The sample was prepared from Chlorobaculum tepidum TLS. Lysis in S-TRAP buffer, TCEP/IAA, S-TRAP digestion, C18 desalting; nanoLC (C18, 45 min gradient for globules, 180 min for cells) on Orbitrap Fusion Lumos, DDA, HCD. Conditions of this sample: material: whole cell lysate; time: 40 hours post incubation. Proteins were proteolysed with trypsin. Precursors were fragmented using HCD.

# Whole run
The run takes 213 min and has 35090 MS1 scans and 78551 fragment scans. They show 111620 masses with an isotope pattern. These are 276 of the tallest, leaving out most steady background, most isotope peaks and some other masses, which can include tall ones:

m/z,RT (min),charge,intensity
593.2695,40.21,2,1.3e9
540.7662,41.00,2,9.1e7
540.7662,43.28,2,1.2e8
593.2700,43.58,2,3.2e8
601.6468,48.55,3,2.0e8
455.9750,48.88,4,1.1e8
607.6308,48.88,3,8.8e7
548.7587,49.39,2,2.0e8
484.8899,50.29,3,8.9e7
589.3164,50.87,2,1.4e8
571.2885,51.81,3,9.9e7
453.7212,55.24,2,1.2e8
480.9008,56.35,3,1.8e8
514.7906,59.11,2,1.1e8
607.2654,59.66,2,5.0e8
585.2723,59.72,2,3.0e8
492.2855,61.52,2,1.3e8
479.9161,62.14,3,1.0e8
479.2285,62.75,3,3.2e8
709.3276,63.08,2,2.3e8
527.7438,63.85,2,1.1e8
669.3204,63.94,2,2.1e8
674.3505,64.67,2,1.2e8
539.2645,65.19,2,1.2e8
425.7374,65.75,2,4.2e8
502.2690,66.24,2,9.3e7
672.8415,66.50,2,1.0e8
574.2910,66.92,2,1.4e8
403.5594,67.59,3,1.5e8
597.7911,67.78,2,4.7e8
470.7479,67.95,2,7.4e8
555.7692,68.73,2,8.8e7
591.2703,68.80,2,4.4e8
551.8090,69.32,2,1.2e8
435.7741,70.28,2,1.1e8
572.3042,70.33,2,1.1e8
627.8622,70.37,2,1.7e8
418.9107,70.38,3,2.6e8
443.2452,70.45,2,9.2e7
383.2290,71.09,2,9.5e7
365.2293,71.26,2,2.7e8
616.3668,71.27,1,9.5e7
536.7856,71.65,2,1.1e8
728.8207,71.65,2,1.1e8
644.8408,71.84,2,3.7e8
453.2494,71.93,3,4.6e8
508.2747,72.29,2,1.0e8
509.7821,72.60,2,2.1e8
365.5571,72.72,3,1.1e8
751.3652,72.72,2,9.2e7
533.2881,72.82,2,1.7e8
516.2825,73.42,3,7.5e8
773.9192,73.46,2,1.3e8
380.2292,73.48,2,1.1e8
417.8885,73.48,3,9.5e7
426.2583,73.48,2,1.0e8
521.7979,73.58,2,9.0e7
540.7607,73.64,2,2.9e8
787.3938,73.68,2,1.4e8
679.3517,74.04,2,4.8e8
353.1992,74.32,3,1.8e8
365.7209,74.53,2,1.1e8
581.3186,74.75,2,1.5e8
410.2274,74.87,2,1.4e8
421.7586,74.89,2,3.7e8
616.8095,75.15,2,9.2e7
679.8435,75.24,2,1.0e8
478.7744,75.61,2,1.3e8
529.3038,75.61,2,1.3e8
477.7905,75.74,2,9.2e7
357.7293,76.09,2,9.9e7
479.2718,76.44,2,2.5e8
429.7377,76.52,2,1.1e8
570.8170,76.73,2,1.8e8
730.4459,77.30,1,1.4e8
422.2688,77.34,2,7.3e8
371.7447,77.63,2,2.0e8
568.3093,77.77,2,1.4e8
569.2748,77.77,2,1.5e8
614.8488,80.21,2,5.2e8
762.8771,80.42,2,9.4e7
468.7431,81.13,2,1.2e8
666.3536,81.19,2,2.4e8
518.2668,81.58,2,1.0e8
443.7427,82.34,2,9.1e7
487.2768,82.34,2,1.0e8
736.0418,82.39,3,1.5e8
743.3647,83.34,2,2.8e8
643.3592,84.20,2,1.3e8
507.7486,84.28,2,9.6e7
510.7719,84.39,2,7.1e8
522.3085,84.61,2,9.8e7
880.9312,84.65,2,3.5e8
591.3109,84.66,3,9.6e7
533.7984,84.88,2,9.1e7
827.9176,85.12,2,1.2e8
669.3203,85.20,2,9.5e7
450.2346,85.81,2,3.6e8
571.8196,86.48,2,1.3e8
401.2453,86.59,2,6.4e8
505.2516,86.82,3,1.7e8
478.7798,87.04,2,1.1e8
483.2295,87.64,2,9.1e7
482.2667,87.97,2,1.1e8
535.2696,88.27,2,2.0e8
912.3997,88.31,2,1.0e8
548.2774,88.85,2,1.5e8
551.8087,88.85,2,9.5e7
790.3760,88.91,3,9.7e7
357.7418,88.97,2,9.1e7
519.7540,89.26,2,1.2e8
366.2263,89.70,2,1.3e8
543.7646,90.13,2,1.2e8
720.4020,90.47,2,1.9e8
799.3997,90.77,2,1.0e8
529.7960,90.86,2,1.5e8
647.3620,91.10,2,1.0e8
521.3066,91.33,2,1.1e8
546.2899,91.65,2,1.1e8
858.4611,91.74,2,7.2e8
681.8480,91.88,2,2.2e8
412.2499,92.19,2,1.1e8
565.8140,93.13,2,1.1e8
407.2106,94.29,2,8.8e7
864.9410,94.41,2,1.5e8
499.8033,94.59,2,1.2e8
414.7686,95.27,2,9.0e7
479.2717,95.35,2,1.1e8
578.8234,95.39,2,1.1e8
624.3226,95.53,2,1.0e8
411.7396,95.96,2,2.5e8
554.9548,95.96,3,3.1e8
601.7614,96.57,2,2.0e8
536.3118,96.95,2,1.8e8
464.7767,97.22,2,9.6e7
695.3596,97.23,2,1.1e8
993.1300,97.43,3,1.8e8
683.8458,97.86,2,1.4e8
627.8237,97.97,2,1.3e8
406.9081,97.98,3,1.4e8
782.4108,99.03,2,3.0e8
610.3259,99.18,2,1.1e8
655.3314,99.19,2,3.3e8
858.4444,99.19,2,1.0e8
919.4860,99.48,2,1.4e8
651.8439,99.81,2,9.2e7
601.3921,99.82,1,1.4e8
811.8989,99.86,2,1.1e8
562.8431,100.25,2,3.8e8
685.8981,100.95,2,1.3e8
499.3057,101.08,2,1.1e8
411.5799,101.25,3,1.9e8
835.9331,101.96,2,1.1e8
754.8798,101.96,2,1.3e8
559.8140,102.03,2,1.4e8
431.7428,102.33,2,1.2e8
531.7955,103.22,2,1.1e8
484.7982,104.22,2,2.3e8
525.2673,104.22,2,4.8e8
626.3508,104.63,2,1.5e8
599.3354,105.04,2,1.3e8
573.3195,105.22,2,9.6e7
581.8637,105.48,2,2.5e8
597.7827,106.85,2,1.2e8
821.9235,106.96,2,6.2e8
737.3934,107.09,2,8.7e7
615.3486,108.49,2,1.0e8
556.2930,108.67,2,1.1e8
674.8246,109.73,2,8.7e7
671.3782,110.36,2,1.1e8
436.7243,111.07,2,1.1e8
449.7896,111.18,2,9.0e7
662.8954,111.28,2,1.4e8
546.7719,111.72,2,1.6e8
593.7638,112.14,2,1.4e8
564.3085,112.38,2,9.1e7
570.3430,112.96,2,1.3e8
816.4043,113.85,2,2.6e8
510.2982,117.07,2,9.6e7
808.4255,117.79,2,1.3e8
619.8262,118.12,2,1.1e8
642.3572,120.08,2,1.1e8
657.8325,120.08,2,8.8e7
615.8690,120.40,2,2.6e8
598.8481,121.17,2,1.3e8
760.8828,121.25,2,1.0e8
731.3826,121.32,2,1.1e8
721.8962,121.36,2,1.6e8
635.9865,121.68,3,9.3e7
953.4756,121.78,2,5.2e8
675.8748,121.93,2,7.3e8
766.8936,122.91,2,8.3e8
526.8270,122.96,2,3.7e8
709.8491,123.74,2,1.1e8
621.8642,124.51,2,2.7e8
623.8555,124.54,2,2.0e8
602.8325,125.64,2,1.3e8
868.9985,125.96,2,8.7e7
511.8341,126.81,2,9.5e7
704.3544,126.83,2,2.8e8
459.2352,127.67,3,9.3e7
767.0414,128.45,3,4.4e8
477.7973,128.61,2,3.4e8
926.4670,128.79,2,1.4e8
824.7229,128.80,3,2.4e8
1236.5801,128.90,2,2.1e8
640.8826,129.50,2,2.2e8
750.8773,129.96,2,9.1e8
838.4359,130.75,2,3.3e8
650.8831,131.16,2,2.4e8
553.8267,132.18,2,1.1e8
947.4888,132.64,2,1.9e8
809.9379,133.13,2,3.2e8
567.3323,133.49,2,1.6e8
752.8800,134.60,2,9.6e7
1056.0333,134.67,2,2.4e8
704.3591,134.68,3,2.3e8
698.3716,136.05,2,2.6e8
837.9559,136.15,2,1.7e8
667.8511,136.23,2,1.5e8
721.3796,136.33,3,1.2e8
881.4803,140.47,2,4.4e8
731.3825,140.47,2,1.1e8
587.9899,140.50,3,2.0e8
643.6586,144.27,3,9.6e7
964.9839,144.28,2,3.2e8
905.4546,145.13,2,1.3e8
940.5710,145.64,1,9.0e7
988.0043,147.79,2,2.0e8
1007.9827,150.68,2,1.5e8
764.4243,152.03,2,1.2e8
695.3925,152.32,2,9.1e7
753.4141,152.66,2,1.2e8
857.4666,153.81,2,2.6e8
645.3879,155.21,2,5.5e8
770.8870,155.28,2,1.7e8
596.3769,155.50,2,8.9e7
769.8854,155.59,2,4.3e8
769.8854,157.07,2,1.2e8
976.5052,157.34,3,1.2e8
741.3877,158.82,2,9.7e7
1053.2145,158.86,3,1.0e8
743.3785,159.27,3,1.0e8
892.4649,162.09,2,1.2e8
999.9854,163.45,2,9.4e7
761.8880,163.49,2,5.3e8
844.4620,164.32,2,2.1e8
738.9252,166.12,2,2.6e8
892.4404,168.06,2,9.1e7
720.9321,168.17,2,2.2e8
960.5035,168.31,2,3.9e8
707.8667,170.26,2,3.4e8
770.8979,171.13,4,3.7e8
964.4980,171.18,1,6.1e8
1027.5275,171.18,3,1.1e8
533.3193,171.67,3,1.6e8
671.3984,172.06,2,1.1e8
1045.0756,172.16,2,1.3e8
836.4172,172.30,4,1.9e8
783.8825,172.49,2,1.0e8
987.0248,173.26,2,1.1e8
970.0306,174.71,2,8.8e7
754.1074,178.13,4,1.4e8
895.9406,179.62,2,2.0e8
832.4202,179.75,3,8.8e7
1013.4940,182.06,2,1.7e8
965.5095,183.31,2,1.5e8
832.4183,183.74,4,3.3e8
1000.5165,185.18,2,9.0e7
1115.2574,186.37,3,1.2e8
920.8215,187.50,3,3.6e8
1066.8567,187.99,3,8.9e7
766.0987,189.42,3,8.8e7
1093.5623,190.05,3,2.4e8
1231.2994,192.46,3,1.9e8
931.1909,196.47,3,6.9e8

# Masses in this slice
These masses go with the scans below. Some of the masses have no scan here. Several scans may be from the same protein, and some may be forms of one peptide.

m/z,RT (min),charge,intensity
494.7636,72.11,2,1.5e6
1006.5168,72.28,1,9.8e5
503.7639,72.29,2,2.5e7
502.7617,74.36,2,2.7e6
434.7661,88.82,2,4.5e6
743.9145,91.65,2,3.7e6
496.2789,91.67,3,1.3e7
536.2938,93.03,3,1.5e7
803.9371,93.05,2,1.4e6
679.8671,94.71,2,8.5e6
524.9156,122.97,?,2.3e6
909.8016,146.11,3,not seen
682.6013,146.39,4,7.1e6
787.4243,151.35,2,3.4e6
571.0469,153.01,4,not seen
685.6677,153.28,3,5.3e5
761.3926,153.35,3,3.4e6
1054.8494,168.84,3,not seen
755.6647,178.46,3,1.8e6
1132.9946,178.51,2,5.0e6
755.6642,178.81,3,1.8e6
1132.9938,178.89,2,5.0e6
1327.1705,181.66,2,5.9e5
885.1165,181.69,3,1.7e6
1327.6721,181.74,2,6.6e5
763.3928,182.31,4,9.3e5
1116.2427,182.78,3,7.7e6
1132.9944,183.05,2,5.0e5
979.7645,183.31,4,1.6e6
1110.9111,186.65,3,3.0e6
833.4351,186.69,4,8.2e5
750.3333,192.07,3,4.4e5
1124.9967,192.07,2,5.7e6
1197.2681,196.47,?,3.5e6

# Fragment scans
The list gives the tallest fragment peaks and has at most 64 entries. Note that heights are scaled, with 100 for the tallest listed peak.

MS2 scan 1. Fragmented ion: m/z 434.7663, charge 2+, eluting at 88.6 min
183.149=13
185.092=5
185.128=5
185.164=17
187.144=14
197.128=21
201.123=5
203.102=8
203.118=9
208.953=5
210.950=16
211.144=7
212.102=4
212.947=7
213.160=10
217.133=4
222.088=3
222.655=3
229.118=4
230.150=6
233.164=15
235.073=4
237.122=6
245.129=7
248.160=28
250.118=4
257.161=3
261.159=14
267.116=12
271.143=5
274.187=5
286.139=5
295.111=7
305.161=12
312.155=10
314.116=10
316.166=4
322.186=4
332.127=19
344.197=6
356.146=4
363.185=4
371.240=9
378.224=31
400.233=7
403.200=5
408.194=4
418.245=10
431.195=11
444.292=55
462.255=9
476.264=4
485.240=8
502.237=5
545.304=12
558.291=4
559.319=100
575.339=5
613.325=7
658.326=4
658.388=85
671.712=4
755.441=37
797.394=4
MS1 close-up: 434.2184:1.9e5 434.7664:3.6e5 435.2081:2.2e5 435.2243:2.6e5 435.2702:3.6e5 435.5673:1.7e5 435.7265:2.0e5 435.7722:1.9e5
Peak identities: 274.187 is y2; 444.292 is y4; 559.319 is y5; 658.388 is y6; 755.441 is y7; 378.224 is y7++; 211.144 is b2; 257.161 is y2-NH3; 183.149 is a2; 185.164 is internal-LV-CO; 197.128 is internal-PV; 213.160 is internal-LV; 286.139 is internal-DGL; 312.155 is internal-PVD
Best match: IPVDGLVR (0.99)

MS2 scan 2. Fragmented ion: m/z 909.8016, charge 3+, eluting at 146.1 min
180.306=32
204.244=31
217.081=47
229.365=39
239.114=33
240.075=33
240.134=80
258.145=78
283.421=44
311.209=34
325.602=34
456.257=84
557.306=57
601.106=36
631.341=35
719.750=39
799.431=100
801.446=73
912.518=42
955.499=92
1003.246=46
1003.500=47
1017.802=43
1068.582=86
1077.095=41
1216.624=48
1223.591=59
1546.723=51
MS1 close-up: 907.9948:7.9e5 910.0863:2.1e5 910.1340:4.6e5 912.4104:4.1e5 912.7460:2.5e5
Peak identities: 456.257 is y4; 557.306 is y5; 799.431 is y7; 912.518 is y8; 1546.723 is y14; 258.145 is b3; 955.499 is b10; 1068.582 is b11; 240.134 is b3-H2O; 217.081 is internal-SE; 239.114 is internal-TH
Best match: LGSVFGVHSAIIDSESDTIELTHTAK (0.90)

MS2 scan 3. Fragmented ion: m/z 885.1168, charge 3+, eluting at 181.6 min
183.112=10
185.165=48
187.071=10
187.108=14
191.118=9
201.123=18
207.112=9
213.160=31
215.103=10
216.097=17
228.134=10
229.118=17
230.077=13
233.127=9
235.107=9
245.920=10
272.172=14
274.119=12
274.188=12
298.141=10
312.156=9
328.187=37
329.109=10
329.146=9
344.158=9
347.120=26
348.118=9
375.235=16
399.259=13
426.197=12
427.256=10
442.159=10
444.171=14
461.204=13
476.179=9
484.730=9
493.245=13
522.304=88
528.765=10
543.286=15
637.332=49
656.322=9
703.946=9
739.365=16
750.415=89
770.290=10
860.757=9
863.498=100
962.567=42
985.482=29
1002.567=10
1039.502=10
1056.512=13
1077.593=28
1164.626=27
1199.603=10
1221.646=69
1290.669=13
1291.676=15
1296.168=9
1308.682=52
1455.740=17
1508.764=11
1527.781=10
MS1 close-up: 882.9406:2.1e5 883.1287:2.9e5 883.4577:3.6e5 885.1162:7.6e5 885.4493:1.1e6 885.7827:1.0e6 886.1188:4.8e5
Peak identities: 274.188 is y2; 375.235 is y3; 522.304 is y4; 637.332 is y5; 750.415 is y6; 863.498 is y7; 962.567 is y8; 1077.593 is y9; 1164.626 is y10; 1221.646 is y11; 1308.682 is y12; 1455.740 is y13; 213.160 is b2; 328.187 is b3; 427.256 is b4; 656.322 is b6; 985.482 is b9; 1056.512 is b10; 1290.669 is y12-H2O; 1508.764 is y14-H2O; 739.365 is b7-H2O; 1039.502 is b10-NH3; 185.165 is a2; 399.259 is a4; 183.112 is internal-TV-H2O; 187.071 is internal-DA; 187.108 is internal-DV-CO; 201.123 is internal-TV; 207.112 is internal-FS-CO; 215.103 is internal-DV; 229.118 is internal-LD; 230.077 is internal-ND; 235.107 is internal-FS; 329.146 is internal-DVN; 347.120 is internal-SGSD; 444.171 is internal-DVND; 1291.676 is y12-H2O isotope
Best match: VLDVNDTIDAAAFSGSDVIIDFTVR (0.99)

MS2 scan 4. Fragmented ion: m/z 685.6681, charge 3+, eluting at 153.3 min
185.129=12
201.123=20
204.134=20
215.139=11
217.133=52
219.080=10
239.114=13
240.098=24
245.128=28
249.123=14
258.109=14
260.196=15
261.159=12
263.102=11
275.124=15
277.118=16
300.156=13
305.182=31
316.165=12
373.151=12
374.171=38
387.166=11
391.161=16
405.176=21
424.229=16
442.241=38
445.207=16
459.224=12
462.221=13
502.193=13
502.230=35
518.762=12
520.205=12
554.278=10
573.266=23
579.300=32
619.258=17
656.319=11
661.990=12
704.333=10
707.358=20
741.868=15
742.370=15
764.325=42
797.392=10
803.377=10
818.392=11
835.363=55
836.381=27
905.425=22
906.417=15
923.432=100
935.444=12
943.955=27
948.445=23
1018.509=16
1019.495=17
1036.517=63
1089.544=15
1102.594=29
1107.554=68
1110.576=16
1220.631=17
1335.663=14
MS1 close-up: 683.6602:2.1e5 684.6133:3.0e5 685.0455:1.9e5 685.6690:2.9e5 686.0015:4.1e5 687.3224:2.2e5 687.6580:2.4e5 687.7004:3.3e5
Peak identities: 204.134 is y2; 305.182 is y3; 442.241 is y4; 579.300 is y5; 707.358 is y6; 923.432 is y8; 462.221 is y8++; 1036.517 is y9; 518.762 is y9++; 1107.554 is y10; 554.278 is y10++; 1220.631 is y11; 1335.663 is y12; 741.868 is y13++; 943.955 is y16++; 661.990 is y17+++; 316.165 is b3; 445.207 is b4; 573.266 is b5; 835.363 is b7; 948.445 is b8; 424.229 is y4-H2O; 818.392 is y7-H2O; 905.425 is y8-H2O; 1018.509 is y9-H2O; 1089.544 is y10-H2O; 797.392 is y14-NH3++; 935.444 is y16-NH3++; 185.129 is internal-IA; 201.123 is internal-LS; 217.133 is internal-PF-CO; 239.114 is internal-HT; 240.098 is internal-EQ-H2O; 245.128 is internal-PF; 249.123 is internal-FE-CO; 258.109 is internal-EQ; 263.102 is internal-FD; 275.124 is internal-HH; 277.118 is internal-FE; 300.156 is internal-DIA; 374.171 is internal-PFE; 387.166 is internal-FEQ-H2O; 391.161 is internal-QFD; 405.176 is internal-FEQ; 502.230 is internal-PFEQ; 520.205 is internal-EQFD; 764.325 is internal-PFEQFD; 742.370 is y13++ isotope
Best match: APFEQFDIALSEQHHTGK (0.99)

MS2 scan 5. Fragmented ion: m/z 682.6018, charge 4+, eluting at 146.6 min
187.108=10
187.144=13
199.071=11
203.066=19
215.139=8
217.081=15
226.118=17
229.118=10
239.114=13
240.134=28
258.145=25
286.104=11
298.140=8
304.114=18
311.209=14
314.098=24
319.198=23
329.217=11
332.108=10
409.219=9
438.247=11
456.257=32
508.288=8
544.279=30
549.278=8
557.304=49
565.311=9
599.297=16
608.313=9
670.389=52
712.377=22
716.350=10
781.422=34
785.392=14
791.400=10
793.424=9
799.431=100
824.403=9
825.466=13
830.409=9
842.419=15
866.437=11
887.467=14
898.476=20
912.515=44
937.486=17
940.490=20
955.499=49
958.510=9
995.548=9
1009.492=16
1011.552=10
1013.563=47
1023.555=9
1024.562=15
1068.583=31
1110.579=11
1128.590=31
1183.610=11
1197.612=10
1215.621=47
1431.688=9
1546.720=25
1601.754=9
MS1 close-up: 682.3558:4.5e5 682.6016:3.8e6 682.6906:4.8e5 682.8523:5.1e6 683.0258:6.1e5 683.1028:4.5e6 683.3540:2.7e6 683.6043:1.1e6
Same neutral mass as scan 2, at another charge. Recurring here: that scan's b3, b10, b11, y4, y5, y7, y8 and y14.
Peak identities: 319.198 is y3; 456.257 is y4; 557.304 is y5; 670.389 is y6; 799.431 is y7; 912.515 is y8; 1013.563 is y9; 1128.590 is y10; 1215.621 is y11; 608.313 is y11++; 1431.688 is y13; 716.350 is y13++; 1546.720 is y14; 830.409 is y15++; 258.145 is b3; 955.499 is b10; 1068.583 is b11; 438.247 is y4-H2O; 781.422 is y7-H2O; 995.548 is y9-H2O; 1110.579 is y10-H2O; 1197.612 is y11-H2O; 240.134 is b3-H2O; 937.486 is b10-H2O; 791.400 is b16-H2O++; 187.108 is internal-SV; 187.144 is internal-TI-CO; 199.071 is internal-SE-H2O; 203.066 is internal-DS; 215.139 is internal-TI; 217.081 is internal-SE; 229.118 is internal-ID; 239.114 is internal-TH; 286.104 is internal-SES-H2O; 304.114 is internal-SES; 314.098 is internal-DSE-H2O; 332.108 is internal-DSE; 409.219 is internal-HSAI
Best match: LGSVFGVHSAIIDSESDTIELTHTAK (0.99)

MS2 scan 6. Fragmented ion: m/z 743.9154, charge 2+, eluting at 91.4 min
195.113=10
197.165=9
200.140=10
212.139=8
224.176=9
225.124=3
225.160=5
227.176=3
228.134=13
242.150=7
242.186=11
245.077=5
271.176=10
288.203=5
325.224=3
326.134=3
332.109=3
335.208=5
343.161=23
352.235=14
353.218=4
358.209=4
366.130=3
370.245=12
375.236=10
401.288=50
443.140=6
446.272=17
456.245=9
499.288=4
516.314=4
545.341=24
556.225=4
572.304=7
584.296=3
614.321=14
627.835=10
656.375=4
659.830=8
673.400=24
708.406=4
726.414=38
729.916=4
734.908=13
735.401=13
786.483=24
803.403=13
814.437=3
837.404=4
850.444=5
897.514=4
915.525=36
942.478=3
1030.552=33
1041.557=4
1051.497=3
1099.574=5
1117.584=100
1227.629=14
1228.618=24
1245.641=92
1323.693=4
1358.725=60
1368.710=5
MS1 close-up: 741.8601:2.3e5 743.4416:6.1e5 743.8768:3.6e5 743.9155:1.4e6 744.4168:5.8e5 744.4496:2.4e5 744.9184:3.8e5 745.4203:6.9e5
Peak identities: 288.203 is y2; 375.236 is y3; 446.272 is y4; 545.341 is y5; 673.400 is y6; 786.483 is y7; 915.525 is y8; 1030.552 is y9; 1117.584 is y10; 1245.641 is y11; 1358.725 is y12; 242.186 is b2; 370.245 is b3; 572.304 is b5; 814.437 is b7; 1041.557 is b9; 271.176 is y2-NH3; 358.209 is y3-NH3; 656.375 is y6-NH3; 897.514 is y8-H2O; 1099.574 is y10-H2O; 1227.629 is y11-H2O; 1228.618 is y11-NH3; 614.321 is y11-H2O++; 224.176 is b2-H2O; 225.160 is b2-NH3; 352.235 is b3-H2O; 353.218 is b3-NH3; 734.908 is prec-H2O++; 735.401 is prec-NH3++; 200.140 is internal-QV-CO; 228.134 is internal-QV; 242.150 is internal-LQ; 245.077 is internal-DE; 332.109 is internal-SDE
Best match: KLQSDELQVASIR (0.99)

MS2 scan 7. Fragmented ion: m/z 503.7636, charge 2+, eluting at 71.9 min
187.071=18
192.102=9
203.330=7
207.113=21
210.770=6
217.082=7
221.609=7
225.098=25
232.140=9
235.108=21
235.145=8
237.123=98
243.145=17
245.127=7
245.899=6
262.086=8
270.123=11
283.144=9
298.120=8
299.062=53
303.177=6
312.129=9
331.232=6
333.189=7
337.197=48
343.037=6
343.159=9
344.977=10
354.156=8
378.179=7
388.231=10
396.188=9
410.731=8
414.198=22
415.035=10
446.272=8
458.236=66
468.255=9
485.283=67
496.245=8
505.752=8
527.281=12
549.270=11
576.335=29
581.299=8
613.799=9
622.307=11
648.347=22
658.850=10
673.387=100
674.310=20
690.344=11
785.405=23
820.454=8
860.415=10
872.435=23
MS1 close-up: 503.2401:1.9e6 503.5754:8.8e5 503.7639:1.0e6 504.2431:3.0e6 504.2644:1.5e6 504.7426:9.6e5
Peak identities: 331.232 is y3; 576.335 is y6; 673.387 is y7; 337.197 is y7++; 820.454 is y8; 410.731 is y8++; 187.071 is b2; 860.415 is b9; 343.159 is internal-PSGT; 414.198 is internal-PSGTA; 527.281 is internal-PSGTAI
Best match: ADFPSGTAIK (0.99)
Another precursor seems to contribute: TYFSHSHYPGGVR [z=3] - 388.231 is y4; 485.283 is y5; 648.347 is y6; 785.405 is y7; 872.435 is y8

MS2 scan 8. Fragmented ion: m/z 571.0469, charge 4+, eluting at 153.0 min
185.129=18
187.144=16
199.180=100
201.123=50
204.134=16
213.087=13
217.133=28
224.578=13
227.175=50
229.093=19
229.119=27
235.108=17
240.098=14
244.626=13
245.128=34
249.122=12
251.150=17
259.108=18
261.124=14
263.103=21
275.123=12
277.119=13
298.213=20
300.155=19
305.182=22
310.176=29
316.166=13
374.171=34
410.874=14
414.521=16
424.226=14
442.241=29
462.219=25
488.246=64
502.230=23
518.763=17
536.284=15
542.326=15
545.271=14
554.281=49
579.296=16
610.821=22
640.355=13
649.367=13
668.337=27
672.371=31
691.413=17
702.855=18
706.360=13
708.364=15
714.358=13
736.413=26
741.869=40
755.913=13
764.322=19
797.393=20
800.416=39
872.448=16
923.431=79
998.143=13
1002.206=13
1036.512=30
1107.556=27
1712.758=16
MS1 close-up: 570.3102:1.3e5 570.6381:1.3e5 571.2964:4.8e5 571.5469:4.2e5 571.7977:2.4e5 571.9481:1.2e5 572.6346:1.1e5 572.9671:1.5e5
Against scan 4, this peptide measures about 226.18 Da heavier. The peaks in common include that scan's y5, y8, y8++, y9, y9++, y10, y10++ and y13++.
Peak identities: 204.134 is y2; 305.182 is y3; 442.241 is y4; 579.296 is y5; 923.431 is y8; 462.219 is y8++; 1036.512 is y9; 518.763 is y9++; 1107.556 is y10; 554.281 is y10++; 610.821 is y11++; 668.337 is y12++; 741.869 is y13++; 227.175 is b2; 298.213 is b3; 542.326 is b5; 424.226 is y4-H2O; 545.271 is y10-H2O++; 797.393 is y14-NH3++; 199.180 is a2; 185.129 is internal-IA; 201.123 is internal-LS; 217.133 is internal-PF-CO; 229.119 is internal-DI; 235.108 is internal-FD-CO; 245.128 is internal-PF; 249.122 is internal-FE-CO; 259.108 is internal-FE-H2O; 263.103 is internal-FD; 275.123 is internal-HH; 277.119 is internal-FE; 300.155 is internal-DIA; 316.166 is internal-APF; 374.171 is internal-PFE; 502.230 is internal-PFEQ; 764.322 is internal-PFEQFD
Best match: LIAPFEQFDIALSEQHHTGK (0.99)

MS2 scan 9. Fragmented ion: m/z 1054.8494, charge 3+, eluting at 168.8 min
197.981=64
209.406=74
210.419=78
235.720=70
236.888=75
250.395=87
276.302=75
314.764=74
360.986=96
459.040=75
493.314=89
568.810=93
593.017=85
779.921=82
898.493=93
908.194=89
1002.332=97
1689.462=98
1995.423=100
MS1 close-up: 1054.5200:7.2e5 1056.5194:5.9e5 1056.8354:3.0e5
Peak identities: nothing assigned
Best match: unidentified

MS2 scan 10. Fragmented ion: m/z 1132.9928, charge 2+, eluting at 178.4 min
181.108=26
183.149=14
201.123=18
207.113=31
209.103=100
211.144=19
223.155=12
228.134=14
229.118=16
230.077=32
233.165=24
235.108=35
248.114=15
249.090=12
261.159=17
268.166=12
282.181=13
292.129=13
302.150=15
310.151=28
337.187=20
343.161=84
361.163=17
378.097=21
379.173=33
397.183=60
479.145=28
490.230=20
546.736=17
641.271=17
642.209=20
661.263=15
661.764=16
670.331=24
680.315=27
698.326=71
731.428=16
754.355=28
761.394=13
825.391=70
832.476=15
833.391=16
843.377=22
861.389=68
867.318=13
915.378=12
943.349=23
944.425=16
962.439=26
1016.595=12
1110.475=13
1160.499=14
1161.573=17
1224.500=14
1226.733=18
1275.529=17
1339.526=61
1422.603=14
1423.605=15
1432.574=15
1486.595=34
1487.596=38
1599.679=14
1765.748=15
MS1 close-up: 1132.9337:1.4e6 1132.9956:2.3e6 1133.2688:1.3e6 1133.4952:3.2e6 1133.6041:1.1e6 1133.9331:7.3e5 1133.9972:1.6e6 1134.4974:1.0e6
Peak identities: 209.103 is b2; 310.151 is b3; 397.183 is b4; 698.326 is b7; 861.389 is b8; 962.439 is b9; 1224.500 is b11; 1339.526 is b12; 1486.595 is b13; 1599.679 is b14; 379.173 is b4-H2O; 680.315 is b7-H2O; 843.377 is b8-H2O; 944.425 is b9-H2O; 1160.499 is b11-CH4SO; 1275.529 is b12-CH4SO; 661.263 is b12-H2O++; 1422.603 is b13-CH4SO; 181.108 is a2; 670.331 is a7; 833.391 is a8; 302.150 is internal-PGF; 343.161 is internal-LND; 378.097 is internal-M(ox)DD; 479.145 is internal-TM(ox)DD; 490.230 is internal-DFLN; 661.764 is b12-H2O++ isotope; 1423.605 is b13-CH4SO isotope; 1487.596 is b13 isotope
Best match: HATSPGFYTM(ox)DDFLNDLFSA (0.99)
Another precursor seems to contribute: HIM(ox)ENIAPLGSVYQAGTLSGNPLALTAGLETLK [z=3] - 641.271 is b5; 731.428 is y7; 754.355 is b6; 825.391 is b7; 832.476 is y8; 1016.595 is y10; 1226.733 is y12

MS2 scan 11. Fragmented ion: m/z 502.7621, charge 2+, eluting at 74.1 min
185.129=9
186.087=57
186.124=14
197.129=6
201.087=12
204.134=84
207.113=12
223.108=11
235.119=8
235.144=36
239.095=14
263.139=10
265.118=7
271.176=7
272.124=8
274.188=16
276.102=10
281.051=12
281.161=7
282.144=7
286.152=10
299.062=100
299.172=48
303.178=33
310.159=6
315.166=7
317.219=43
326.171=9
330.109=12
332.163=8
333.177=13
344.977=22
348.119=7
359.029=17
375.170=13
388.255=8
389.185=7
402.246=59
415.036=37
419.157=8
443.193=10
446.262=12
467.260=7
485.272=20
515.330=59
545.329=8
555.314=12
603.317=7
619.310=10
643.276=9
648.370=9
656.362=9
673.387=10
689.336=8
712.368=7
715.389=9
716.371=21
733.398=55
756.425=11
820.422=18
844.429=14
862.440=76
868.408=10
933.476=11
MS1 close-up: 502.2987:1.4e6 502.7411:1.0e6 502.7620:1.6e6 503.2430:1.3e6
Peak identities: 303.178 is y2; 402.246 is y3; 515.330 is y4; 733.398 is y5; 862.440 is y6; 933.476 is y7; 272.124 is b3; 286.152 is y2-NH3; 716.371 is y5-NH3; 844.429 is y6-H2O; 419.157 is internal-AEW(diox)
Best match: AAEW(diox)LVQR (0.90)

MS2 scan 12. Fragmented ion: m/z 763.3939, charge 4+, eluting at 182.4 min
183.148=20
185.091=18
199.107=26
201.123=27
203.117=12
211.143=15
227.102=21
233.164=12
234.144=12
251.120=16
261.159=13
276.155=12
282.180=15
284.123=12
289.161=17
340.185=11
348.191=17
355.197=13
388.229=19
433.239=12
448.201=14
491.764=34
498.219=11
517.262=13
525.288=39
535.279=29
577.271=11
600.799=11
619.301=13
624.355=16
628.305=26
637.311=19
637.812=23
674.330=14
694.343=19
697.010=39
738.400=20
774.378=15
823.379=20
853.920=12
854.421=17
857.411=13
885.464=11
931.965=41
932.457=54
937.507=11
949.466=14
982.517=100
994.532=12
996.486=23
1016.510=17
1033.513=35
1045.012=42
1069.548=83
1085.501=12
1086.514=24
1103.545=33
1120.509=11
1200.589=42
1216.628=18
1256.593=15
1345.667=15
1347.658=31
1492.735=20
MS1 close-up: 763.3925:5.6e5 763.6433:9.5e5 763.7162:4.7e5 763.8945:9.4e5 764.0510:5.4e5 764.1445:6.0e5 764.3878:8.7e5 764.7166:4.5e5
Peak identities: 289.161 is y2; 388.229 is y3; 525.288 is y4; 624.355 is y5; 738.400 is y6; 885.464 is y7; 982.517 is y8; 491.764 is y8++; 1069.548 is y9; 535.279 is y9++; 1200.589 is y10; 600.799 is y10++; 1347.658 is y11; 674.330 is y11++; 949.466 is b9; 1103.545 is b11; 1345.667 is y25-H2O++; 577.271 is b5-H2O; 1086.514 is b11-NH3; 637.311 is b13-H2O++; 694.343 is b14-NH3++; 185.091 is internal-SP; 201.123 is internal-VT; 233.164 is internal-IF-CO; 261.159 is internal-IF; 348.191 is internal-SIF; 355.197 is internal-PVTG; 637.812 is b13-H2O++ isotope
Best match: QTLDHPVTGPGSTLVSIFMSPFNVHVNR (0.90)

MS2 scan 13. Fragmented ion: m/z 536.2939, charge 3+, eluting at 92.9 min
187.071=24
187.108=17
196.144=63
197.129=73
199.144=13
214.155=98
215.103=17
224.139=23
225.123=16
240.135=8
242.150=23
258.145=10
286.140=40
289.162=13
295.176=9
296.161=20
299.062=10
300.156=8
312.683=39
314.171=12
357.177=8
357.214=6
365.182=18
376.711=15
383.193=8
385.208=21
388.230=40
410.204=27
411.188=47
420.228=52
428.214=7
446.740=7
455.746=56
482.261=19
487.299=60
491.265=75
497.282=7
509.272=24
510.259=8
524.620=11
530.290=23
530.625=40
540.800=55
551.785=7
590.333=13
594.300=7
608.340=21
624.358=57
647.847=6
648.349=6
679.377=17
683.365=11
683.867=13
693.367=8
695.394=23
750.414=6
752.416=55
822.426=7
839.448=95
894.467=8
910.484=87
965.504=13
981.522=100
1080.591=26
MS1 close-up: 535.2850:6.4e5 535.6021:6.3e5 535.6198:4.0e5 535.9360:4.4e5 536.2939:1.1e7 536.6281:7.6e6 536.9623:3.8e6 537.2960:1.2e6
Peak identities: 289.162 is y2; 388.230 is y3; 487.299 is y4; 624.358 is y5; 312.683 is y5++; 695.394 is y6; 752.416 is y7; 376.711 is y7++; 839.448 is y8; 420.228 is y8++; 910.484 is y9; 455.746 is y9++; 981.522 is y10; 491.265 is y10++; 1080.591 is y11; 540.800 is y11++; 590.333 is y12++; 647.847 is y13++; 683.365 is y14++; 242.150 is b2; 428.214 is b4; 822.426 is y8-NH3; 446.740 is y9-H2O++; 482.261 is y10-H2O++; 224.139 is b2-H2O; 225.123 is b2-NH3; 295.176 is b3-H2O; 296.161 is b3-NH3; 410.204 is b4-H2O; 411.188 is b4-NH3; 509.272 is b5-H2O; 510.259 is b5-NH3; 608.340 is b6-H2O; 679.377 is b7-H2O; 750.414 is b8-H2O; 894.467 is b10-H2O; 965.504 is b11-H2O; 551.785 is b12-H2O++; 214.155 is a2; 530.290 is prec-H2O+++; 187.071 is internal-AD; 187.108 is internal-DV-CO; 199.144 is internal-VV; 215.103 is internal-DV; 286.140 is internal-ADV; 300.156 is internal-IAD; 314.171 is internal-DVV; 385.208 is internal-ADVV; 530.625 is prec-H2O+++ isotope; 648.349 is y13++ isotope; 683.867 is y14++ isotope
Best match: QIADVVAASGAHVVNR (0.99)

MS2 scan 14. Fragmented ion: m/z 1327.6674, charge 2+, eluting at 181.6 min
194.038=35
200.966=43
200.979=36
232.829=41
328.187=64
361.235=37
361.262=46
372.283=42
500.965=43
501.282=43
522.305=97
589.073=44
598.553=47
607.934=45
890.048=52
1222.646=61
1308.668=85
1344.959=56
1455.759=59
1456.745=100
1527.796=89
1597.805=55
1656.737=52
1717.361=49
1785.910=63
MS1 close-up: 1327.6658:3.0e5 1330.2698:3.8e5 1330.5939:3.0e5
Peak identities: 522.305 is y4; 1308.668 is y12; 1455.759 is y13; 1597.805 is y15; 328.187 is b3
Best match: VLDVNDTIDAAAFSGSDVIIDFTVR with an M+1 precursor (0.35) / VLDVN(deam)DTIDAAAFSGSDVIIDFTVR (0.25) / none of these (0.40)
Deamidation and a 13C precursor both add about 1 Da.

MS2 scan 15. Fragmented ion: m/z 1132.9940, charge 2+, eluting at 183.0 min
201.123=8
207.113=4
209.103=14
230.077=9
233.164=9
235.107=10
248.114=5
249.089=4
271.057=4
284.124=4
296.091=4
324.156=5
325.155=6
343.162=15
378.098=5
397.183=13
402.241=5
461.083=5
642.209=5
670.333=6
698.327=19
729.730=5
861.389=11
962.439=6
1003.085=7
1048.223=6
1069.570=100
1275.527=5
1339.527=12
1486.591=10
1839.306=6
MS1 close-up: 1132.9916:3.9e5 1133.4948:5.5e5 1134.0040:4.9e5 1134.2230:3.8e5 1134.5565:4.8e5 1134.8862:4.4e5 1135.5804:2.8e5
The same precursor as scan 10, but 5 min later. The peaks in common include that scan's b2, b4, b7, b8, b9, b12 and b13.
Peak identities: 324.156 is y3; 209.103 is b2; 397.183 is b4; 698.327 is b7; 861.389 is b8; 962.439 is b9; 1339.527 is b12; 1486.591 is b13; 1275.527 is b12-CH4SO; 670.333 is a7; 343.162 is internal-LND; 378.098 is internal-M(ox)DD
Best match: HATSPGFYTM(ox)DDFLNDLFSA (0.90)

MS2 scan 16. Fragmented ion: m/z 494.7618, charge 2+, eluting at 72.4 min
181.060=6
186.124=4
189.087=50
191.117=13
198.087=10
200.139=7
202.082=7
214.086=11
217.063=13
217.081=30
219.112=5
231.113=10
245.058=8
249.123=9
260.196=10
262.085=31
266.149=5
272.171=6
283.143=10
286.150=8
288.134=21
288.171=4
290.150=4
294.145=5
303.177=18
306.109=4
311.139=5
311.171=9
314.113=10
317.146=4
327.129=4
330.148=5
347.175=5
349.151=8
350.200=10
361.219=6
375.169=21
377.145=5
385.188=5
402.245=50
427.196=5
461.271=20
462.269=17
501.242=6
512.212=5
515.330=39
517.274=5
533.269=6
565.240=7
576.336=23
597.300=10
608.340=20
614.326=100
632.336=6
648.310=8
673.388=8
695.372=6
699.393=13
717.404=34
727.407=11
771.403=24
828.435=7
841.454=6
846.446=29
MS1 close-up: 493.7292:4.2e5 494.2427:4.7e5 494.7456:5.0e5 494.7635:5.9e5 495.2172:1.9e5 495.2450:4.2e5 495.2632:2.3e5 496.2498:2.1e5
Compared with scan 11, the neutral mass is about 16.00 Da lighter. The peaks in common include scan 11's y2, y3 and y4. Moved by the same mass: scan 11's y5 to 717.404, y6 to 846.446.
Peak identities: 303.177 is y2; 402.245 is y3; 515.330 is y4; 717.404 is y5; 846.446 is y6; 286.150 is y2-NH3; 828.435 is y6-H2O
Best match: AAEW(ox)LVQR (0.90)

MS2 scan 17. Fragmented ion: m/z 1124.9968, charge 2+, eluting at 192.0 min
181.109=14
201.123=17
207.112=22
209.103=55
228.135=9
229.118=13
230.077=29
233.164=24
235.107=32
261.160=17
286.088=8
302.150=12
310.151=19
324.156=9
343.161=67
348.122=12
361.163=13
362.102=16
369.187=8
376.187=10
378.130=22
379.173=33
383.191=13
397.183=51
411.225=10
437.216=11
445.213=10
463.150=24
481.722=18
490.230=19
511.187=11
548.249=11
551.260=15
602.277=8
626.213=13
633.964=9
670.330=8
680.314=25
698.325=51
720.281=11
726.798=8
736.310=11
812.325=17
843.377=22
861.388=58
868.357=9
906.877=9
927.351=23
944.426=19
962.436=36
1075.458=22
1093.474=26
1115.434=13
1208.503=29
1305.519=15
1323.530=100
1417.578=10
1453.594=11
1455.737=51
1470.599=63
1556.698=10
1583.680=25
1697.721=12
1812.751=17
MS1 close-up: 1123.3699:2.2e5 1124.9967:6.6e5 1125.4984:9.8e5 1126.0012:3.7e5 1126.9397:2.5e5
Against scan 10, this peptide measures about 15.99 Da lighter. Recurring here: that scan's b2, b3, b4, b7, b8 and b9. Moved by the same mass: scan 10's b11 to 1208.503, b12 to 1323.530, b13 to 1470.599, b14 to 1583.680.
Peak identities: 324.156 is y3; 209.103 is b2; 310.151 is b3; 397.183 is b4; 551.260 is b6; 698.325 is b7; 861.388 is b8; 962.436 is b9; 1093.474 is b10; 1208.503 is b11; 1323.530 is b12; 1470.599 is b13; 1583.680 is b14; 1697.721 is b15; 1812.751 is b16; 906.877 is b16++; 379.173 is b4-H2O; 680.314 is b7-H2O; 843.377 is b8-H2O; 944.426 is b9-H2O; 1075.458 is b10-H2O; 1305.519 is b12-H2O; 726.798 is b13-H2O++; 181.109 is a2; 369.187 is a4; 670.330 is a7; 201.123 is internal-DL-CO; 207.112 is internal-FS-CO; 228.135 is internal-LN; 229.118 is internal-DL; 230.077 is internal-ND; 233.164 is internal-FL-CO; 235.107 is internal-FS; 261.160 is internal-FL; 302.150 is internal-PGF; 343.161 is internal-LND; 348.122 is internal-TMD; 362.102 is internal-MDD; 376.187 is internal-DFL; 378.130 is internal-DDF; 463.150 is internal-TMDD; 490.230 is internal-DFLN; 511.187 is internal-YTMD
Best match: HATSPGFYTMDDFLNDLFSA (0.99)

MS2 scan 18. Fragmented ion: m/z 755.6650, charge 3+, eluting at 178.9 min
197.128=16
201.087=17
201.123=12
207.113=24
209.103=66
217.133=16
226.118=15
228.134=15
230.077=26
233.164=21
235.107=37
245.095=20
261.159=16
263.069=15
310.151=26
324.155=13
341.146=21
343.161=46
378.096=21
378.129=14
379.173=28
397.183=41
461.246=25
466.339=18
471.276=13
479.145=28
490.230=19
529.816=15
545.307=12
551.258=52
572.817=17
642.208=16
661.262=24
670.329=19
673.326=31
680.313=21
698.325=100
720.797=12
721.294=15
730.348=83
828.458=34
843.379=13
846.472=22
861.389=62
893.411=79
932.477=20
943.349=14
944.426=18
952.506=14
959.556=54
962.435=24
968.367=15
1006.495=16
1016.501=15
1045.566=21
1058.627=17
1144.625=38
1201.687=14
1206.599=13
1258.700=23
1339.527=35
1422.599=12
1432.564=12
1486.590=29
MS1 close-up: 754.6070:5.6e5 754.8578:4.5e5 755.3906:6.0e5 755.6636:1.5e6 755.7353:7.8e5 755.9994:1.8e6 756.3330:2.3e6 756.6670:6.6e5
Same neutral mass as scan 15, in a different charge state, but 4 min earlier. Recurring here: that scan's b2, b4, b7, b8, b9, b12, b13 and y3.
Peak identities: 324.155 is y3; 209.103 is b2; 310.151 is b3; 397.183 is b4; 551.258 is b6; 698.325 is b7; 861.389 is b8; 962.435 is b9; 1339.527 is b12; 1486.590 is b13; 379.173 is b4-H2O; 680.313 is b7-H2O; 843.379 is b8-H2O; 944.426 is b9-H2O; 661.262 is b12-H2O++; 1422.599 is b13-CH4SO; 670.329 is a7; 343.161 is internal-LND; 378.096 is internal-M(ox)DD; 378.129 is internal-DDF; 479.145 is internal-TM(ox)DD; 490.230 is internal-DFLN
Best match: HATSPGFYTM(ox)DDFLNDLFSA (0.99)

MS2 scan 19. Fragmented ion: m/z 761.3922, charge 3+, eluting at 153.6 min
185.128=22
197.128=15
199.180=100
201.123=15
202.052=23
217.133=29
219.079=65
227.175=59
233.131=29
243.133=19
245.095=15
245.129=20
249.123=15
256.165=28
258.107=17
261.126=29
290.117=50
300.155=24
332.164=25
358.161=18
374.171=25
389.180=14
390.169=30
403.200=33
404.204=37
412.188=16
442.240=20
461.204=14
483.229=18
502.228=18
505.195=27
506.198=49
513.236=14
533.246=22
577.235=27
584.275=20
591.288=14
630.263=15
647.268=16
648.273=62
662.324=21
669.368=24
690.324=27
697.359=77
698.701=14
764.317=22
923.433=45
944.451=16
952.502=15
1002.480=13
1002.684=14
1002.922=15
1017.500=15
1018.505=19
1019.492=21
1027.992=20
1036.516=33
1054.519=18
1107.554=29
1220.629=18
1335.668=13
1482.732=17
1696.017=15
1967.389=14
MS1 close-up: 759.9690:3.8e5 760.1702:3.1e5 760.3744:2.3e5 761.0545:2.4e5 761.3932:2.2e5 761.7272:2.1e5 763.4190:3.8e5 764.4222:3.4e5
Peak identities: 442.240 is y4; 923.433 is y8; 1036.516 is y9; 1107.554 is y10; 1220.629 is y11; 1335.668 is y12; 1482.732 is y13; 1027.992 is y18++; 227.175 is b2; 690.324 is y6-NH3; 1018.505 is y9-H2O; 1019.492 is y9-NH3; 199.180 is a2; 300.155 is internal-DIA; 374.171 is internal-PFE; 502.228 is internal-PFEQ
Best match: LIAPFEQFDIALSEQHHTGK with an M+1 precursor (0.90)

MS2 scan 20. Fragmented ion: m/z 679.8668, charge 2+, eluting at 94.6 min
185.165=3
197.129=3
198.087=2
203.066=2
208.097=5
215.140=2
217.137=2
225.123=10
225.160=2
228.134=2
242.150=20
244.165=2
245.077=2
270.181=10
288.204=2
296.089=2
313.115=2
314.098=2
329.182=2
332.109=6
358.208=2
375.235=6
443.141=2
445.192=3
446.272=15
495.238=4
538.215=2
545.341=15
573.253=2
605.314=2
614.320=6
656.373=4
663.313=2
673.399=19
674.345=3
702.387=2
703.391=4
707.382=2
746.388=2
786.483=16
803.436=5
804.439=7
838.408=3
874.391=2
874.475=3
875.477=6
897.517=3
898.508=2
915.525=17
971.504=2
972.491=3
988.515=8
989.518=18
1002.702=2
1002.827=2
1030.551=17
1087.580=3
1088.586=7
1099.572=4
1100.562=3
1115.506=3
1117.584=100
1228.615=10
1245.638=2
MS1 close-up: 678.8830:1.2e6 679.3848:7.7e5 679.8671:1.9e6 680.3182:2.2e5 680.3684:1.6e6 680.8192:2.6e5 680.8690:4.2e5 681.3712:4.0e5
Against scan 6, this peptide measures about 128.10 Da lighter. Shared peaks include scan 6's y4, y5, y6, y7, y8, y9, y10 and y11. Moved by the same mass: that scan's b3 to 242.150 (b2 here).
Peak identities: 288.204 is y2; 375.235 is y3; 446.272 is y4; 545.341 is y5; 673.399 is y6; 786.483 is y7; 915.525 is y8; 1030.551 is y9; 1117.584 is y10; 1245.638 is y11; 242.150 is b2; 329.182 is b3; 573.253 is b5; 358.208 is y3-NH3; 656.373 is y6-NH3; 897.517 is y8-H2O; 898.508 is y8-NH3; 1099.572 is y10-H2O; 1100.562 is y10-NH3; 1228.615 is y11-NH3; 614.320 is y11-H2O++; 225.123 is b2-NH3; 203.066 is internal-SD; 228.134 is internal-QV; 245.077 is internal-DE; 314.098 is internal-SDE-H2O; 332.109 is internal-SDE; 445.192 is internal-SDEL
Best match: LQSDELQVASIR (0.99)
Another precursor seems to contribute: GVLVNATSNNVIR [z=2] - 270.181 is b3; 702.387 is y6; 803.436 is y7; 874.475 is y8; 988.515 is y9; 1087.580 is y10

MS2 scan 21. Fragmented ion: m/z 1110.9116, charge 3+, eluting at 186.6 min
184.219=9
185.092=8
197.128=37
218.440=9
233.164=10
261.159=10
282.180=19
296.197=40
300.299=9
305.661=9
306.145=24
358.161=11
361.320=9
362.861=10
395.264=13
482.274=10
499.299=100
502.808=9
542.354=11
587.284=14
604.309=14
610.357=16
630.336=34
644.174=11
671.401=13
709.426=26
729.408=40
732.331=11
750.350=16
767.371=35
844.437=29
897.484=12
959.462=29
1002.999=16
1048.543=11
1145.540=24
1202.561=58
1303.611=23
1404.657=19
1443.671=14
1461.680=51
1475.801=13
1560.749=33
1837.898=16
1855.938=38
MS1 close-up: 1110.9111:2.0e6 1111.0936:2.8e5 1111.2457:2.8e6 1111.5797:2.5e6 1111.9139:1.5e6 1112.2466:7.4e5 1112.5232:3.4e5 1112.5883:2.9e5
Peak identities: 499.299 is y4; 630.336 is y5; 729.408 is y6; 844.437 is y7; 959.462 is y8; 1145.540 is y9; 1202.561 is y10; 1303.611 is y11; 1404.657 is y12; 1461.680 is y13; 1560.749 is y14; 1855.938 is y17; 306.145 is b3; 604.309 is b6; 767.371 is b7; 1048.543 is b10; 1475.801 is b15; 482.274 is y4-NH3; 1443.671 is y13-H2O; 587.284 is b6-NH3; 750.350 is b7-NH3; 197.128 is internal-VP; 233.164 is internal-FL-CO; 261.159 is internal-FL; 282.180 is internal-PAL; 296.197 is internal-VPV; 395.264 is internal-PALI
Best match: SAFLANYPALIASGVPVVVGTTGWDDVMPQVR (0.99)

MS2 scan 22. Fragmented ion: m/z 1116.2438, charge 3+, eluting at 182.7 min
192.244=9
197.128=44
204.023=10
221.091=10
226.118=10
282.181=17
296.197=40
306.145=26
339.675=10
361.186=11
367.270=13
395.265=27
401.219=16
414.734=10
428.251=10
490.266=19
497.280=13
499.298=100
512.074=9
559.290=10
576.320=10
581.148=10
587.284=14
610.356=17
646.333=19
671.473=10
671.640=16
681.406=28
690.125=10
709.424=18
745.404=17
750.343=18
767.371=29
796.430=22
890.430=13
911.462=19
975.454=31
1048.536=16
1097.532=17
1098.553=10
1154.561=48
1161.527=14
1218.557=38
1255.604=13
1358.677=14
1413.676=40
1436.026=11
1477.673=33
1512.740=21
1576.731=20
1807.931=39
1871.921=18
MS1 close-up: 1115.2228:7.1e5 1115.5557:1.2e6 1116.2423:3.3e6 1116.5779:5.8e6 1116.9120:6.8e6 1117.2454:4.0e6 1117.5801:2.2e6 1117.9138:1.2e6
Relative to scan 21, this peptide measures about 16.00 Da heavier. Shared peaks include scan 21's b3, b7, b10 and y4. Shifted by that mass: scan 21's y5 to 646.333, y6 to 745.404, y8 to 975.454, y9 to 1161.527, y10 to 1218.557.
Peak identities: 499.298 is y4; 646.333 is y5; 745.404 is y6; 975.454 is y8; 1161.527 is y9; 1218.557 is y10; 1477.673 is y13; 1576.731 is y14; 1871.921 is y17; 306.145 is b3; 490.266 is b5; 767.371 is b7; 1048.536 is b10; 681.406 is y6-CH4SO; 796.430 is y7-CH4SO; 911.462 is y8-CH4SO; 1097.532 is y9-CH4SO; 1154.561 is y10-CH4SO; 1255.604 is y11-CH4SO; 1413.676 is y13-CH4SO; 1512.740 is y14-CH4SO; 1807.931 is y17-CH4SO; 401.219 is b4-H2O; 587.284 is b6-NH3; 750.343 is b7-NH3; 197.128 is internal-VP; 226.118 is internal-PQ; 282.181 is internal-PAL; 296.197 is internal-VPV; 395.265 is internal-PALI
Best match: SAFLANYPALIASGVPVVVGTTGWDDVM(ox)PQVR (0.90)

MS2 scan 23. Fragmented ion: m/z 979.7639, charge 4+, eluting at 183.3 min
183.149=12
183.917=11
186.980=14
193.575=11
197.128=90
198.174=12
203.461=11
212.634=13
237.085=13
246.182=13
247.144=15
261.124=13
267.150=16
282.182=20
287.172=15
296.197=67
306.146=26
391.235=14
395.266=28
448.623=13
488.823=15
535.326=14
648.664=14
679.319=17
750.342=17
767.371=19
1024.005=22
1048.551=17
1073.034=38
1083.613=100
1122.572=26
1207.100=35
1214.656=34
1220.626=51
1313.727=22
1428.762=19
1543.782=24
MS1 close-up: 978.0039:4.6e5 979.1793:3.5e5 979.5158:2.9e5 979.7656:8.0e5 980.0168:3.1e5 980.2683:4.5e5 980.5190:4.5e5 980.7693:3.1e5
Peak identities: 246.182 is y2; 1083.613 is y9; 1214.656 is y10; 1313.727 is y11; 1428.762 is y12; 1543.782 is y13; 1073.034 is y19++; 1122.572 is y20++; 1220.626 is y22++; 306.146 is b3; 767.371 is b7; 1048.551 is b10; 750.342 is b7-NH3; 197.128 is internal-VP; 261.124 is internal-YP; 282.182 is internal-PAL; 296.197 is internal-VPV; 395.266 is internal-PALI
Best match: SAFLANYPALIASGVPVVVGTTGWDDVMPQVREEVVK with an M+1 precursor (0.90)

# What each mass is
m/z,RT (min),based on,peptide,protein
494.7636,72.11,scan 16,AAEW(ox)LVQR,dapB
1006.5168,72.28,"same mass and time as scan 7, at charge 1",ADFPSGTAIK,dapB
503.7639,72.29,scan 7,ADFPSGTAIK,dapB
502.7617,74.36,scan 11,AAEW(diox)LVQR,dapB
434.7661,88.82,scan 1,IPVDGLVR,psd
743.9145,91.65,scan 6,KLQSDELQVASIR,dapB
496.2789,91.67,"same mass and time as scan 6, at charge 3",KLQSDELQVASIR,dapB
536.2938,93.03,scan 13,QIADVVAASGAHVVNR,dapB
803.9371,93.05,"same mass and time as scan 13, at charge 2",QIADVVAASGAHVVNR,dapB
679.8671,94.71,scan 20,LQSDELQVASIR,dapB
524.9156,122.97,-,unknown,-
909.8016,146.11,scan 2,LGSVFGVHSAIIDSESDTIELTHTAK,dapB
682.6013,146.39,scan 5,LGSVFGVHSAIIDSESDTIELTHTAK,dapB
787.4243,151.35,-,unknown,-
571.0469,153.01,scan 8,LIAPFEQFDIALSEQHHTGK,dapB
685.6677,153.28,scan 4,APFEQFDIALSEQHHTGK,dapB
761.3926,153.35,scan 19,LIAPFEQFDIALSEQHHTGK with an M+1 precursor,dapB
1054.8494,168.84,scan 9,unknown,-
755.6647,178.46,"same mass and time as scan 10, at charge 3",HATSPGFYTM(ox)DDFLNDLFSA,dapB
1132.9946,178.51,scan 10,HATSPGFYTM(ox)DDFLNDLFSA,dapB
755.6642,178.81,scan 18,HATSPGFYTM(ox)DDFLNDLFSA,dapB
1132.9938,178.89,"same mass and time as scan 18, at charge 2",HATSPGFYTM(ox)DDFLNDLFSA,dapB
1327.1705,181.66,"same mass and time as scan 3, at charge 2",VLDVNDTIDAAAFSGSDVIIDFTVR,dapB
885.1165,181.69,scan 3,VLDVNDTIDAAAFSGSDVIIDFTVR,dapB
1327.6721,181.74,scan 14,VLDVNDTIDAAAFSGSDVIIDFTVR with an M+1 precursor (only a guess),"dapB, if the peptide is right"
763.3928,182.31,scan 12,QTLDHPVTGPGSTLVSIFMSPFNVHVNR,psd
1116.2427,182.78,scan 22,SAFLANYPALIASGVPVVVGTTGWDDVM(ox)PQVR,dapB
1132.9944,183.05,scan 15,HATSPGFYTM(ox)DDFLNDLFSA,dapB
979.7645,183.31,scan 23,SAFLANYPALIASGVPVVVGTTGWDDVMPQVREEVVK with an M+1 precursor,dapB
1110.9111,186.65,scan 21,SAFLANYPALIASGVPVVVGTTGWDDVMPQVR,dapB
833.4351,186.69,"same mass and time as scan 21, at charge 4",SAFLANYPALIASGVPVVVGTTGWDDVMPQVR,dapB
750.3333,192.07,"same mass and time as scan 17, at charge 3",HATSPGFYTMDDFLNDLFSA,dapB
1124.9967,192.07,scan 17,HATSPGFYTMDDFLNDLFSA,dapB
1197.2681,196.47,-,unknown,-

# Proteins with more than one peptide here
- Scans 1 and 12: 2 peptides of Phosphatidylserine decarboxylase proenzyme (psd, Q93SU4). These scans cover residues 77-112 of its 216 residues.
- Scans 2, 3, 4, 5, 6, 7, 8, 10, 11, 13, 15, 16, 17, 18, 19, 20, 21, 22 and 23: 12 peptides of 4-hydroxy-tetrahydrodipicolinate reductase (dapB, Q8KBD8). These scans cover residues 14-91, 119-148, 172-210 and 222-249 of its 249 residues. Scan 14 may belong here too.